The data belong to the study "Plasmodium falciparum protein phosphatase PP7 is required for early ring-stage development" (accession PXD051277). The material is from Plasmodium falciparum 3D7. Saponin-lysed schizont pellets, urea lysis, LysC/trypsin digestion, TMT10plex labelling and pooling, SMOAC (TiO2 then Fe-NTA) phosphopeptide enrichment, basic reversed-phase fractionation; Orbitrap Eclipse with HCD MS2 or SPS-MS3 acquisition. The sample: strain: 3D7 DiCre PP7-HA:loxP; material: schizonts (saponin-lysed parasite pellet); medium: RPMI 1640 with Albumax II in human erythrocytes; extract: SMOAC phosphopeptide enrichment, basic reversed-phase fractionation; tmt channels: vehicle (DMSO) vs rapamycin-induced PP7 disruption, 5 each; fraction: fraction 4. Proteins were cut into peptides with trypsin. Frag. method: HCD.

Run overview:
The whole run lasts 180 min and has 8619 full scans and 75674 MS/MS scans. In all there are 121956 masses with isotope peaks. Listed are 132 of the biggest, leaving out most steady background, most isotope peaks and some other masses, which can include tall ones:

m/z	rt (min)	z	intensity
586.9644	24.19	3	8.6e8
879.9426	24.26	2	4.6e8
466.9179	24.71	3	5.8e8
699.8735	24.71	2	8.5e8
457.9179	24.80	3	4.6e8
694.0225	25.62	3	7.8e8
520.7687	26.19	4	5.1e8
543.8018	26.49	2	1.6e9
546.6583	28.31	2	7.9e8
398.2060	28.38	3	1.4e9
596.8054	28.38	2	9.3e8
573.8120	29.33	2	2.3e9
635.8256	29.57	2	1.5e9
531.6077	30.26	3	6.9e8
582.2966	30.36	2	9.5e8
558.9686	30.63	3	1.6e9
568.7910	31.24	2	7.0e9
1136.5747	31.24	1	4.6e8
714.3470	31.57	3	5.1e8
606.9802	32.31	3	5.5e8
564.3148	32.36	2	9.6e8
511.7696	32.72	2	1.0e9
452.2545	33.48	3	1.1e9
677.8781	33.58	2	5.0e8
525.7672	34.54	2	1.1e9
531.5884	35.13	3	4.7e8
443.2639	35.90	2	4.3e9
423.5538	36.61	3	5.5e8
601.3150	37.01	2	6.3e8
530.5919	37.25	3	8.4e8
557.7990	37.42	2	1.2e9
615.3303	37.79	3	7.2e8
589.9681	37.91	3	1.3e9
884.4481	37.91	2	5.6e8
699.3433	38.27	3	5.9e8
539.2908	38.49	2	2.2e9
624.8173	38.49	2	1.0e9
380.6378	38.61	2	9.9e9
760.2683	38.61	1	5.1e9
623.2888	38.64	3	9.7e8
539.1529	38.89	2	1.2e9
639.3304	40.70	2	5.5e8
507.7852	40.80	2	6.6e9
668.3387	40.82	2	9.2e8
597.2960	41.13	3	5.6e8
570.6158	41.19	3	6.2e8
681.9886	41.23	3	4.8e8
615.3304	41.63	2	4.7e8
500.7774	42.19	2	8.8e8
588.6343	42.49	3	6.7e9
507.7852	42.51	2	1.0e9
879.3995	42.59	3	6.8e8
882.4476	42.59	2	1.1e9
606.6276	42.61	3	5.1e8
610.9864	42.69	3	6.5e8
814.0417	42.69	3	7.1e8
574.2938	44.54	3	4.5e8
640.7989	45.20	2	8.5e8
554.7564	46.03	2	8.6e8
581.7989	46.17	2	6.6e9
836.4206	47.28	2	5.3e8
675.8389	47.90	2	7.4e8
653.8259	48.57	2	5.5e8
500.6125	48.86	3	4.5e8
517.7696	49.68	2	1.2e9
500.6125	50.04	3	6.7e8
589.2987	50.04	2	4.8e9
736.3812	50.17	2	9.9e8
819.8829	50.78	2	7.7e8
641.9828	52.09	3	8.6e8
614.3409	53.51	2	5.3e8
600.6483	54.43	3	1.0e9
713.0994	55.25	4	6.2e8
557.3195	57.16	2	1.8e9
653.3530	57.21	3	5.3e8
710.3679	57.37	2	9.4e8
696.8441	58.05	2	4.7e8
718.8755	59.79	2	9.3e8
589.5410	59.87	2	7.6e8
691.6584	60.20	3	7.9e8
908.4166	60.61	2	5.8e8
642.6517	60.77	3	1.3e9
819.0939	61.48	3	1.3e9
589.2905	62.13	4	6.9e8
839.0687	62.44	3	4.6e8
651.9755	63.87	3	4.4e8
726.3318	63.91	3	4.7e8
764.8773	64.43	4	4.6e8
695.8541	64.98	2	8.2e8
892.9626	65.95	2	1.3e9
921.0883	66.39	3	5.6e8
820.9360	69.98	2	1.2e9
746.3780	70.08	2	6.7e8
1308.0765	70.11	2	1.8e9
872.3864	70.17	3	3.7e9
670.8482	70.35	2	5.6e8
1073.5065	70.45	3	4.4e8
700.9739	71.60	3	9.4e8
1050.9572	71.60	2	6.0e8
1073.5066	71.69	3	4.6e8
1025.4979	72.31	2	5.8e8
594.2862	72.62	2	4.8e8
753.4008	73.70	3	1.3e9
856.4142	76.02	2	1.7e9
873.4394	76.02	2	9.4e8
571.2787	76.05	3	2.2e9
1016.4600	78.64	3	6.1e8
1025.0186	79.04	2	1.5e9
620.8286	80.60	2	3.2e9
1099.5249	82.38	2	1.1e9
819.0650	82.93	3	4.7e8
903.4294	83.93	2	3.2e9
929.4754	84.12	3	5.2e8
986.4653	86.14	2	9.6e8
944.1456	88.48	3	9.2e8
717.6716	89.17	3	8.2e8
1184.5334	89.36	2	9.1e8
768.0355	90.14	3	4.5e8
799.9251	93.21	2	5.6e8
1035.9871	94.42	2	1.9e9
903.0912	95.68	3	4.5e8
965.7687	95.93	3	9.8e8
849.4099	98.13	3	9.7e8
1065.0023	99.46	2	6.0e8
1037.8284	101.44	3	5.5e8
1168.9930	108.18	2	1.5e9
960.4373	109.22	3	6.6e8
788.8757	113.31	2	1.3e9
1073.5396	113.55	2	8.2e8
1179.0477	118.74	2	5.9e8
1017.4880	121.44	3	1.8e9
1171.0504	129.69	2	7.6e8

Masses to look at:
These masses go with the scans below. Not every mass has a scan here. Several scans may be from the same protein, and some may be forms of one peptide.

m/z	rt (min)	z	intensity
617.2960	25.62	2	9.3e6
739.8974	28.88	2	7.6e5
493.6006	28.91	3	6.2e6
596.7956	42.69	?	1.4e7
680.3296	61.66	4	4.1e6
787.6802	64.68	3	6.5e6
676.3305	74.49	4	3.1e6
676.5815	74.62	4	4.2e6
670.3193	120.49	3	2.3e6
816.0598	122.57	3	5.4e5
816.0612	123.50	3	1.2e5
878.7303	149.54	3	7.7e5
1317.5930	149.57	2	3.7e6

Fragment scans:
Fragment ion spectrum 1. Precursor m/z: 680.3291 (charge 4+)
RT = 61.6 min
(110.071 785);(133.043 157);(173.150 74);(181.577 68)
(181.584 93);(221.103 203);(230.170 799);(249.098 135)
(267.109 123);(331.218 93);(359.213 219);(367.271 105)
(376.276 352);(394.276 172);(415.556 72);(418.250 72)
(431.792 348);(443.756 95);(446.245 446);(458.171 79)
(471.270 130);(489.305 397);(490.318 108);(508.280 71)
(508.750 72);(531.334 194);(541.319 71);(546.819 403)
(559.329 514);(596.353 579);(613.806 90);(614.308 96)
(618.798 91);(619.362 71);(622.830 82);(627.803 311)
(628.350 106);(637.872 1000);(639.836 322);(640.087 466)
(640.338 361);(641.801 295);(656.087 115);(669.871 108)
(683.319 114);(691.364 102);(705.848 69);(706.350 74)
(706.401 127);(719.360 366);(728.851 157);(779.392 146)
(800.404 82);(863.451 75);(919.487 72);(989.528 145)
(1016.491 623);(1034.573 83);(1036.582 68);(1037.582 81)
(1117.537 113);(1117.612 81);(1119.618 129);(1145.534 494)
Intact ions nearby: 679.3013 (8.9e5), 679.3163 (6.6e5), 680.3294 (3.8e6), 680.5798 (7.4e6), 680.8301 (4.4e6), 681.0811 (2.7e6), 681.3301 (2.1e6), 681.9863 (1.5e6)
Best candidate: (+229.16)-ESIC(+57.02)LS(+79.97)DEHM(+15.99)VDDEK(+229.16)K(+229.16)
Confidence in the match: 99%
Protein: Phosphatidylinositol 4-kinase, putative (PF3D7_0419900, B9ZSJ6)
Peak identities: 376.276: y1; 367.271: y2 2+; 431.792: y3 2+; 489.305: y4 2+; 546.819: y5 2+; 596.353: y6 2+; 669.871: y7 2+; 359.213: b1; 446.245: b2; 559.329: b3; 719.360: b4; 637.872: y7-CH4SO 2+; 541.319: b3-H2O; 1016.491: b7-H3PO4; 1145.534: b8-H3PO4; 641.801: b9-H3PO4 2+; 331.218: a1; 418.250: a2; 531.334: a3; 691.364: a4; 249.098: int. EH-H2O; 267.109: int. EH; 110.071: imm. H; 133.043: imm. C(cam); 230.170: whole tag

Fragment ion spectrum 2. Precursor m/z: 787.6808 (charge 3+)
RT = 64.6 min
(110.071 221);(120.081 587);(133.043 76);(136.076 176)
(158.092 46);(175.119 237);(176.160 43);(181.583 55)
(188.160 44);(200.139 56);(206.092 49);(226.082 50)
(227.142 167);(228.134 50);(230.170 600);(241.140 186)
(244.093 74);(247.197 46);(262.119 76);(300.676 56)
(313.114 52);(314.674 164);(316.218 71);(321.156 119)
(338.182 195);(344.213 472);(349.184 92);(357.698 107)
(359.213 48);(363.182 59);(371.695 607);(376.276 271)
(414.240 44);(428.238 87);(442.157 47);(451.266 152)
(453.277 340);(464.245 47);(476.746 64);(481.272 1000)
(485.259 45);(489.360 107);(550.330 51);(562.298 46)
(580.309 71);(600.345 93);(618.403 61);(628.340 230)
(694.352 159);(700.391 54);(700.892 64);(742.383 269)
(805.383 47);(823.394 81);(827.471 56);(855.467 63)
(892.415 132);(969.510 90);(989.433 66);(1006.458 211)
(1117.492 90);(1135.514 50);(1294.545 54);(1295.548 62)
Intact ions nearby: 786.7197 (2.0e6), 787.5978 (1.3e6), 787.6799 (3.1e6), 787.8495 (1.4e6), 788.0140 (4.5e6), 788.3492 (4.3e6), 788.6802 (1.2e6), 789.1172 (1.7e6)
Best candidate: (+229.16)-NHFNLNC(+57.02)QNS(+79.97)ENEIYR
Confidence in the match: 99%
Protein: Phosphatidylinositol 4-kinase, putative (PF3D7_0419900, B9ZSJ6)
Peak identities: 175.119: y1; 338.182: y2; 451.266: y3; 580.309: y4; 694.352: y5; 823.394: y6; 344.213: b1; 481.272: b2; 241.140: b2 2+; 628.340: b3; 314.674: b3 2+; 742.383: b4; 371.695: b4 2+; 855.467: b5; 428.238: b5 2+; 969.510: b6; 485.259: b6 2+; 158.092: y1-NH3; 321.156: y2-NH3; 562.298: y4-H2O; 805.383: y6-H2O; 892.415: y7-H3PO4; 1006.458: y8-H3PO4; 1294.545: y10-H3PO4; 464.245: b2-NH3; 363.182: b4-NH3 2+; 476.746: b6-NH3 2+; 316.218: a1; 453.277: a2; 600.345: a3; 827.471: a5; 200.139: int. NL-CO; 226.082: int. EN-H2O; 228.134: int. NL; 244.093: int. EN; 262.119: int. FN; 110.071: imm. H; 120.081: imm. F; 133.043: imm. C(cam); 136.076: imm. Y; 230.170: whole tag; 1295.548: y10-H3PO4 13C

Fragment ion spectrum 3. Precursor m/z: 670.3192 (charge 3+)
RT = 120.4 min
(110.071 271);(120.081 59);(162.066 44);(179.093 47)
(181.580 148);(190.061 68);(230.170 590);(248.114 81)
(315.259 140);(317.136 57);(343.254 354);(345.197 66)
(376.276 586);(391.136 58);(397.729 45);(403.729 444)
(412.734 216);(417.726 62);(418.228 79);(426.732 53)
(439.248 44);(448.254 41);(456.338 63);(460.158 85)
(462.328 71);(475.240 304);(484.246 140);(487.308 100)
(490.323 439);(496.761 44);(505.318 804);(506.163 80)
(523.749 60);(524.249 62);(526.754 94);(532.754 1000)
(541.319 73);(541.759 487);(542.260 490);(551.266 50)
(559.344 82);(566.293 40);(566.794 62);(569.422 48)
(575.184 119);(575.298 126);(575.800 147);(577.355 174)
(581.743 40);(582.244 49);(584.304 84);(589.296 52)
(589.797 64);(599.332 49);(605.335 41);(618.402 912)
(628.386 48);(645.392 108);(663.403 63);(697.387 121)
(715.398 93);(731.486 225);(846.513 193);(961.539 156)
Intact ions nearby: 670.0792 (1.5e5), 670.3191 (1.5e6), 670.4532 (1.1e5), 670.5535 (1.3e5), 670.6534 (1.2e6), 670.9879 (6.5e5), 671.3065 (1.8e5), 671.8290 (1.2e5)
Best candidate: (+229.16)-LFSS(+79.97)S(+79.97)HDDILEK(+229.16)
Confidence in the match: 95%
Protein: Phosphatidylinositol 4-kinase, putative (PF3D7_0419900, B9ZSJ6)
Peak identities: 376.276: y1; 505.318: y2; 618.402: y3; 731.486: y4; 846.513: y5; 961.539: y6; 343.254: b1; 490.323: b2; 577.355: b3; 487.308: y2-H2O; 559.344: b3-H2O; 315.259: a1; 462.328: a2; 110.071: imm. H; 120.081: imm. F; 230.170: whole tag

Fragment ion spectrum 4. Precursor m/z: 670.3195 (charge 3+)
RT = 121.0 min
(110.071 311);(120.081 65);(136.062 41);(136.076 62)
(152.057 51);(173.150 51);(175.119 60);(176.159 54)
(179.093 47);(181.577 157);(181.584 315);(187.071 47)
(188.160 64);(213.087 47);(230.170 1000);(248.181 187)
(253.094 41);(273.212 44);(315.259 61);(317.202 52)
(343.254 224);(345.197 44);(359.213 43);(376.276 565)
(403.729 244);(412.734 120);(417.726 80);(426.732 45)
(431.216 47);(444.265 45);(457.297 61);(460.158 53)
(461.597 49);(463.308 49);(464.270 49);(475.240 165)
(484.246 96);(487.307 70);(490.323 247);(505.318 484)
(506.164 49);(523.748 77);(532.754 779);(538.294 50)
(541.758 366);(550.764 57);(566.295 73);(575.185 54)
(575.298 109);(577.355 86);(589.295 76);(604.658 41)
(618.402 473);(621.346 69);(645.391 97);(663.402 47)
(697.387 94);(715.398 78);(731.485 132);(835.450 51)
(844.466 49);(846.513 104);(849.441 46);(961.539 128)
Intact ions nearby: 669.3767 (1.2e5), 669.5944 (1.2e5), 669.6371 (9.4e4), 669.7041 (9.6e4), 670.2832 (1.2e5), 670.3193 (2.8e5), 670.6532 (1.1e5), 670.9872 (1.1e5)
The same precursor as scan 3. Recurring here: that scan's b2, b3, y1, y2, y3, y4, y5 and y6.
Best candidate: (+229.16)-LFSS(+79.97)S(+79.97)HDDILEK(+229.16)
Confidence in the match: 90%
Protein: Phosphatidylinositol 4-kinase, putative (PF3D7_0419900, B9ZSJ6)
Peak identities: 376.276: y1; 505.318: y2; 618.402: y3; 731.485: y4; 846.513: y5; 961.539: y6; 343.254: b1; 490.323: b2; 577.355: b3; 487.307: y2-H2O; 315.259: a1; 110.071: imm. H; 120.081: imm. F; 230.170: whole tag

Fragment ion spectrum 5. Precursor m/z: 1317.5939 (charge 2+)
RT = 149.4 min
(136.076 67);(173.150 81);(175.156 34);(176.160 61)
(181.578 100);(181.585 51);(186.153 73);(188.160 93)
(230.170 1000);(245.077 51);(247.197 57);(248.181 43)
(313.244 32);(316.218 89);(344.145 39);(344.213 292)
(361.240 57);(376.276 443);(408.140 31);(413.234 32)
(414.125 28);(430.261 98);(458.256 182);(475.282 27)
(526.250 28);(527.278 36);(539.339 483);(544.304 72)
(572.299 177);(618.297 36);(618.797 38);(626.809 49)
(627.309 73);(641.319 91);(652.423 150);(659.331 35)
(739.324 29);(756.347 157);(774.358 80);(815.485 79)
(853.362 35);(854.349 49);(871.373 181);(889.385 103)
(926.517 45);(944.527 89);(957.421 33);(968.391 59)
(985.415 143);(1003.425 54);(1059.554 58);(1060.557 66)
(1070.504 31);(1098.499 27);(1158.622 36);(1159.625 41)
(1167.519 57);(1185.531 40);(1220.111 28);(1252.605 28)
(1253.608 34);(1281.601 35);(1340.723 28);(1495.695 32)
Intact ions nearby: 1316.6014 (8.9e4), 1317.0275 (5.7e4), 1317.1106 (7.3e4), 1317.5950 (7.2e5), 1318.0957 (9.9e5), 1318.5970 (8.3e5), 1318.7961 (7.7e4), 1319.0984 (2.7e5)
Best candidate: (+229.16)-NNNS(+79.97)DDNIS(+79.97)IVDEYIYK(+229.16)
Confidence in the match: 99%
Protein: Phosphatidylinositol 4-kinase, putative (PF3D7_0419900, B9ZSJ6)
Peak identities: 376.276: y1; 539.339: y2; 652.423: y3; 815.485: y4; 944.527: y5; 1059.554: y6; 1158.622: y7; 344.213: b1; 458.256: b2; 572.299: b3; 926.517: y5-H2O; 1340.723: y9-H3PO4; 641.319: b4-H3PO4; 756.347: b5-H3PO4; 871.373: b6-H3PO4; 985.415: b7-H3PO4; 1098.499: b8-H3PO4; 316.218: a1; 430.261: a2; 544.304: a3; 245.077: int. DE; 344.145: int. VDE; 408.140: int. DEY; 136.076: imm. Y; 230.170: whole tag; 1060.557: y6 13C; 1159.625: y7 13C

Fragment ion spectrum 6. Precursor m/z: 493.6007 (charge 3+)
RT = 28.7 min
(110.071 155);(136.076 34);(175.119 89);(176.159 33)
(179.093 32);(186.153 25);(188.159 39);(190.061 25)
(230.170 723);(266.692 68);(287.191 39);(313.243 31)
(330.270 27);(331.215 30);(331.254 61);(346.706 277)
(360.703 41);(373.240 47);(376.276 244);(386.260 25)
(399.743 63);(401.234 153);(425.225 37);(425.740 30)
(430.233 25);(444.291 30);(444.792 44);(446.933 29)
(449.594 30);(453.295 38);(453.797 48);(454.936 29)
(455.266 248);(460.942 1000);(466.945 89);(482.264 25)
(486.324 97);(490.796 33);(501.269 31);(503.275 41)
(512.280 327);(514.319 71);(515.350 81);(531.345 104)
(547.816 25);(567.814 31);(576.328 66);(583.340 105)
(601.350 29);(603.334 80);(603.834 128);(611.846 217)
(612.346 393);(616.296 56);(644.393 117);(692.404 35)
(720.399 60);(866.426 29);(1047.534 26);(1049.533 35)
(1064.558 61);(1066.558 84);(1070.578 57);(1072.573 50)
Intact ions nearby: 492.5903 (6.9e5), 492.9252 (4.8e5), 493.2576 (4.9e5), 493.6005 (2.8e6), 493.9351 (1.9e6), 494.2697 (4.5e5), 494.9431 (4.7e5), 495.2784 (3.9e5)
Best candidate: (+229.16)-GNLS(+79.97)HERK(+229.16)
Confidence in the match: 99%
Protein: Phosphatidylinositol 4-kinase, putative (PF3D7_0419900, B9ZSJ6)
Peak identities: 376.276: y1; 266.692: y2 2+; 331.215: y3 2+; 399.743: y4 2+; 287.191: b1; 401.234: b2; 514.319: b3; 515.350: y2-NH3; 644.393: y3-NH3; 490.796: y6-H3PO4 2+; 547.816: y7-H3PO4 2+; 583.340: b4-H3PO4; 720.399: b5-H3PO4; 360.703: b5-H3PO4 2+; 425.225: b6-H3PO4 2+; 503.275: b7-H3PO4 2+; 373.240: a2; 486.324: a3; 460.942: parent-H3PO4 3+; 110.071: imm. H; 230.170: whole tag

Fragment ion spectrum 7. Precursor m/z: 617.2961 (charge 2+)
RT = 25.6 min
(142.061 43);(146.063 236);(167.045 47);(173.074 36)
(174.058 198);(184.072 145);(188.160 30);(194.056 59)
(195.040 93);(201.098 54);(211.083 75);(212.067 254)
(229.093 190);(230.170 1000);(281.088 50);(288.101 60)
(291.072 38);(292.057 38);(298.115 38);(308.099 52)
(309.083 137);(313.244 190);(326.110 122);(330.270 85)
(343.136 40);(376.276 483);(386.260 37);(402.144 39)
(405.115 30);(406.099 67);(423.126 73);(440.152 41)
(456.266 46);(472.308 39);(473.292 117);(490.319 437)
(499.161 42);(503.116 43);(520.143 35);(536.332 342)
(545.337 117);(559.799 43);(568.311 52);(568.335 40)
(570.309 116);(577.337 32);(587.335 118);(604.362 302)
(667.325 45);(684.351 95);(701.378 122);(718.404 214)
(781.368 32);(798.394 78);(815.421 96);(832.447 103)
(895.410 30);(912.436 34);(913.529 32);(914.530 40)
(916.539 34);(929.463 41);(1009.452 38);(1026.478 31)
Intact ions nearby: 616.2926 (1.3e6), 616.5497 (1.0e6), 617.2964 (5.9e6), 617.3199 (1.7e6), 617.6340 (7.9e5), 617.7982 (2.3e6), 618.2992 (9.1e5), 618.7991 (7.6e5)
Best candidate: (+42.01)-MNNNNNNK(+229.16)
Confidence in the match: 99%
Protein: Phosphatidylinositol 4-kinase, putative (PF3D7_0419900, B9ZSJ6)
Peak identities: 376.276: y1; 490.319: y2; 604.362: y3; 718.404: y4; 832.447: y5; 174.058: b1; 288.101: b2; 402.144: b3; 472.308: y2-H2O; 473.292: y2-NH3; 587.335: y3-NH3; 701.378: y4-NH3; 815.421: y5-NH3; 929.463: y6-NH3; 499.161: b4-NH3; 146.063: a1; 343.136: int. NNN; 230.170: whole tag

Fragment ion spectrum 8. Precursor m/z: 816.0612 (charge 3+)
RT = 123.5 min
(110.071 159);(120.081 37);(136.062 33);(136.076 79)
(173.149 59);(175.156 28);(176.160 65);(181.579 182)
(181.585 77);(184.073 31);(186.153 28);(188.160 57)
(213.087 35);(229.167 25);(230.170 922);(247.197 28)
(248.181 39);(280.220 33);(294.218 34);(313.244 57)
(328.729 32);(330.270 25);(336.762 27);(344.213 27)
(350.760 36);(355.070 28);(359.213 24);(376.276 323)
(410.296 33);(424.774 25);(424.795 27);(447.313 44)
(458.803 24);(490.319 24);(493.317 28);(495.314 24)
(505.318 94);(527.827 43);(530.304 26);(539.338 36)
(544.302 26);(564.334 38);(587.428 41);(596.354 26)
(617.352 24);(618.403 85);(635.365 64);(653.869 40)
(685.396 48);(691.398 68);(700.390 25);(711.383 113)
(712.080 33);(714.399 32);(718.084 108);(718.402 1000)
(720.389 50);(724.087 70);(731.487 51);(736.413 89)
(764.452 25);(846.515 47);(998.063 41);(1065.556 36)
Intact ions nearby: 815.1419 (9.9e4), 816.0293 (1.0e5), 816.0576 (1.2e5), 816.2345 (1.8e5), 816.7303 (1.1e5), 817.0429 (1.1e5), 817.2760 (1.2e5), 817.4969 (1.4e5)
Against scan 4, this peptide measures about 437.23 Da heavier. Recurring here: scan 4's y1, y2, y3, y4 and y5.
Best candidate: (+229.16)-K(+229.16)LFS(+79.97)S(+79.97)S(+79.97)HDDILEK(+229.16)
Confidence in the match: 95%
Protein: Phosphatidylinositol 4-kinase, putative (PF3D7_0419900, B9ZSJ6)
Peak identities: 376.276: y1; 505.318: y2; 618.403: y3; 731.487: y4; 846.515: y5; 587.428: b1; 294.218: b1 2+; 350.760: b2 2+; 458.803: b4-H3PO4 2+; 110.071: imm. H; 120.081: imm. F; 230.170: whole tag

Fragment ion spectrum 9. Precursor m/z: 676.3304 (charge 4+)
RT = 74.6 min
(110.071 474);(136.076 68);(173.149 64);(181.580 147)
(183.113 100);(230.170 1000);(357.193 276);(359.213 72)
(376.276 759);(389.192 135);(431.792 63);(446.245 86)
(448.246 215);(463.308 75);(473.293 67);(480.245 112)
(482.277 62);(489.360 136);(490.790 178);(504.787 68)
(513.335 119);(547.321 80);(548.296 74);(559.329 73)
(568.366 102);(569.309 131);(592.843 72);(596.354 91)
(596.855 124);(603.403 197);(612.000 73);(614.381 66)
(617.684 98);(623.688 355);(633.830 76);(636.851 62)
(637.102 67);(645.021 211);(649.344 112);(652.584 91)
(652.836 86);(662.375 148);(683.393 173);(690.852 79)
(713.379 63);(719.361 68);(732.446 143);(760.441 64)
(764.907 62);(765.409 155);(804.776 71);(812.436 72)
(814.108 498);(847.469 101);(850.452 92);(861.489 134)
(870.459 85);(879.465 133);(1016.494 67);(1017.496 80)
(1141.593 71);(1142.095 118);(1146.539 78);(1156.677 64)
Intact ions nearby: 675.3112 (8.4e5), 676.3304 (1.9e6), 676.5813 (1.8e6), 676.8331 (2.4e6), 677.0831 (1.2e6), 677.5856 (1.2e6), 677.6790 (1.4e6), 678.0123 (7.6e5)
Compared with scan 1, the neutral mass is about 15.99 Da lighter. The peaks in common include scan 1's b1, b2, b3, b4, y1, y3 2+ and y6 2+.
Best candidate: (+229.16)-ESIC(+57.02)LS(+79.97)DEHMVDDEK(+229.16)K(+229.16)
Confidence in the match: 99%
Protein: Phosphatidylinositol 4-kinase, putative (PF3D7_0419900, B9ZSJ6)
Peak identities: 376.276: y1; 431.792: y3 2+; 596.354: y6 2+; 359.213: b1; 446.245: b2; 559.329: b3; 719.361: b4; 1016.494: b7-H3PO4; 110.071: imm. H; 230.170: whole tag; 596.855: y6 2+ 13C; 1017.496: b7-H3PO4 13C

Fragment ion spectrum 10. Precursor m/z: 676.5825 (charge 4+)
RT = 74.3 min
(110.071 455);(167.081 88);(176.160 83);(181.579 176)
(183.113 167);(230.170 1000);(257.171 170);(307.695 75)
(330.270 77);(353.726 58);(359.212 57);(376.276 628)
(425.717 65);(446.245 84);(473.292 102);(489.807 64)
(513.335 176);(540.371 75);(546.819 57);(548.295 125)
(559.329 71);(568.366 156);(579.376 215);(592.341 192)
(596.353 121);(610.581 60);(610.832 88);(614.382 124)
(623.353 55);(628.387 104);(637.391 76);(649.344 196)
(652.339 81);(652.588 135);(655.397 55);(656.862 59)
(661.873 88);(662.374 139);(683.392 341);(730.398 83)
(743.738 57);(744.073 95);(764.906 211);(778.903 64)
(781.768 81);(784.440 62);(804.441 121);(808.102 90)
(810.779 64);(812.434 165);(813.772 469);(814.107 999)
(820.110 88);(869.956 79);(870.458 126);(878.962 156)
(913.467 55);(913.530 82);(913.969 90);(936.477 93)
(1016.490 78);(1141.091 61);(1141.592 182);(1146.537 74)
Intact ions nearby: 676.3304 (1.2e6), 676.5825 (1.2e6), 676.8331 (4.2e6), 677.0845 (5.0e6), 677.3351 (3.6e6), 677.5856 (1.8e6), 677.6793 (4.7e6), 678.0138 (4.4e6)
Best candidate: (+229.16)-ESIC(+57.02)LS(+79.97)DEHMVDDEK(+229.16)K(+229.16) with an M+1 precursor
Confidence in the match: 99%
Protein: Phosphatidylinositol 4-kinase, putative (PF3D7_0419900, B9ZSJ6)
Peak identities: 376.276: y1; 546.819: y5 2+; 596.353: y6 2+; 661.873: y7 2+; 730.398: y8 2+; 359.212: b1; 446.245: b2; 559.329: b3; 1016.490: b7-H3PO4; 110.071: imm. H; 230.170: whole tag; 662.374: y7 2+ 13C

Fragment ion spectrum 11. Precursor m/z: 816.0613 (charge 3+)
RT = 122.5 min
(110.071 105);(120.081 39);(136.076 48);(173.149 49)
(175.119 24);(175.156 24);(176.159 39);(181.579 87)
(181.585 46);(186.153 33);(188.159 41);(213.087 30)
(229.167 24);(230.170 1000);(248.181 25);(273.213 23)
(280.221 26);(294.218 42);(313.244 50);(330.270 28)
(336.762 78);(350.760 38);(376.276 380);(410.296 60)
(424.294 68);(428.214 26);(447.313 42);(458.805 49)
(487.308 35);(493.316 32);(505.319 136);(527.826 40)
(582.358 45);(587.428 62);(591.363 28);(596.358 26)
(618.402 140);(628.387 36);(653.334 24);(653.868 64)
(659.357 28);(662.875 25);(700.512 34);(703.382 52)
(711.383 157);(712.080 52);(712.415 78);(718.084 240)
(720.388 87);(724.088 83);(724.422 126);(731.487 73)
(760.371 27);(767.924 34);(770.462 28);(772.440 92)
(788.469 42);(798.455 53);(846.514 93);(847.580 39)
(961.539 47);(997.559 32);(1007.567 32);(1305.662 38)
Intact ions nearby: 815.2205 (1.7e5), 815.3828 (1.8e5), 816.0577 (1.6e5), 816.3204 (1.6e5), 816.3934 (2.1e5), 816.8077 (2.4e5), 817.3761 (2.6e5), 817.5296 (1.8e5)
The same precursor as scan 8. Shared peaks include that scan's b1, b1 2+, b2 2+, y1, y2, y3, y4 and y5.
Best candidate: (+229.16)-K(+229.16)LFS(+79.97)S(+79.97)S(+79.97)HDDILEK(+229.16)
Confidence in the match: 98%
Protein: Phosphatidylinositol 4-kinase, putative (PF3D7_0419900, B9ZSJ6)
Peak identities: 376.276: y1; 505.319: y2; 618.402: y3; 731.487: y4; 846.514: y5; 961.539: y6; 587.428: b1; 294.218: b1 2+; 700.512: b2; 350.760: b2 2+; 847.580: b3; 424.294: b3 2+; 487.308: y2-H2O; 997.559: b4-NH3; 458.805: b4-H3PO4 2+; 110.071: imm. H; 120.081: imm. F; 230.170: whole tag

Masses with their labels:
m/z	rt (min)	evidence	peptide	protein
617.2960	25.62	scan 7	(+42.01)-MNNNNNNK(+229.16)	Phosphatidylinositol 4-kinase, putative (B9ZSJ6)
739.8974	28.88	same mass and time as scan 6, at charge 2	(+229.16)-GNLS(+79.97)HERK(+229.16)	Phosphatidylinositol 4-kinase, putative (B9ZSJ6)
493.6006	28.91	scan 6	(+229.16)-GNLS(+79.97)HERK(+229.16)	Phosphatidylinositol 4-kinase, putative (B9ZSJ6)
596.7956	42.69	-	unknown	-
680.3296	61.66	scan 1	(+229.16)-ESIC(+57.02)LS(+79.97)DEHM(+15.99)VDDEK(+229.16)K(+229.16)	Phosphatidylinositol 4-kinase, putative (B9ZSJ6)
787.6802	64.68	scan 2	(+229.16)-NHFNLNC(+57.02)QNS(+79.97)ENEIYR	Phosphatidylinositol 4-kinase, putative (B9ZSJ6)
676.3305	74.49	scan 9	(+229.16)-ESIC(+57.02)LS(+79.97)DEHMVDDEK(+229.16)K(+229.16)	Phosphatidylinositol 4-kinase, putative (B9ZSJ6)
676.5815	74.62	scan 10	(+229.16)-ESIC(+57.02)LS(+79.97)DEHMVDDEK(+229.16)K(+229.16) with an M+1 precursor	Phosphatidylinositol 4-kinase, putative (B9ZSJ6)
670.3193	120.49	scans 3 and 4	(+229.16)-LFSS(+79.97)S(+79.97)HDDILEK(+229.16)	Phosphatidylinositol 4-kinase, putative (B9ZSJ6)
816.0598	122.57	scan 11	(+229.16)-K(+229.16)LFS(+79.97)S(+79.97)S(+79.97)HDDILEK(+229.16)	Phosphatidylinositol 4-kinase, putative (B9ZSJ6)
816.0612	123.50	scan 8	(+229.16)-K(+229.16)LFS(+79.97)S(+79.97)S(+79.97)HDDILEK(+229.16)	Phosphatidylinositol 4-kinase, putative (B9ZSJ6)
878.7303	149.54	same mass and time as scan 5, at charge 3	(+229.16)-NNNS(+79.97)DDNIS(+79.97)IVDEYIYK(+229.16)	Phosphatidylinositol 4-kinase, putative (B9ZSJ6)
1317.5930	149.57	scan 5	(+229.16)-NNNS(+79.97)DDNIS(+79.97)IVDEYIYK(+229.16)	Phosphatidylinositol 4-kinase, putative (B9ZSJ6)

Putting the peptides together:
- Scans 1, 2, 3, 4, 5, 6, 7, 8, 9, 10 and 11: 7 peptides of Phosphatidylinositol 4-kinase, putative (PF3D7_0419900, B9ZSJ6). These scans cover residues 325-332, 2035-2047, 2074-2097, 2714-2729 and 2782-2798 of its 5035 residues.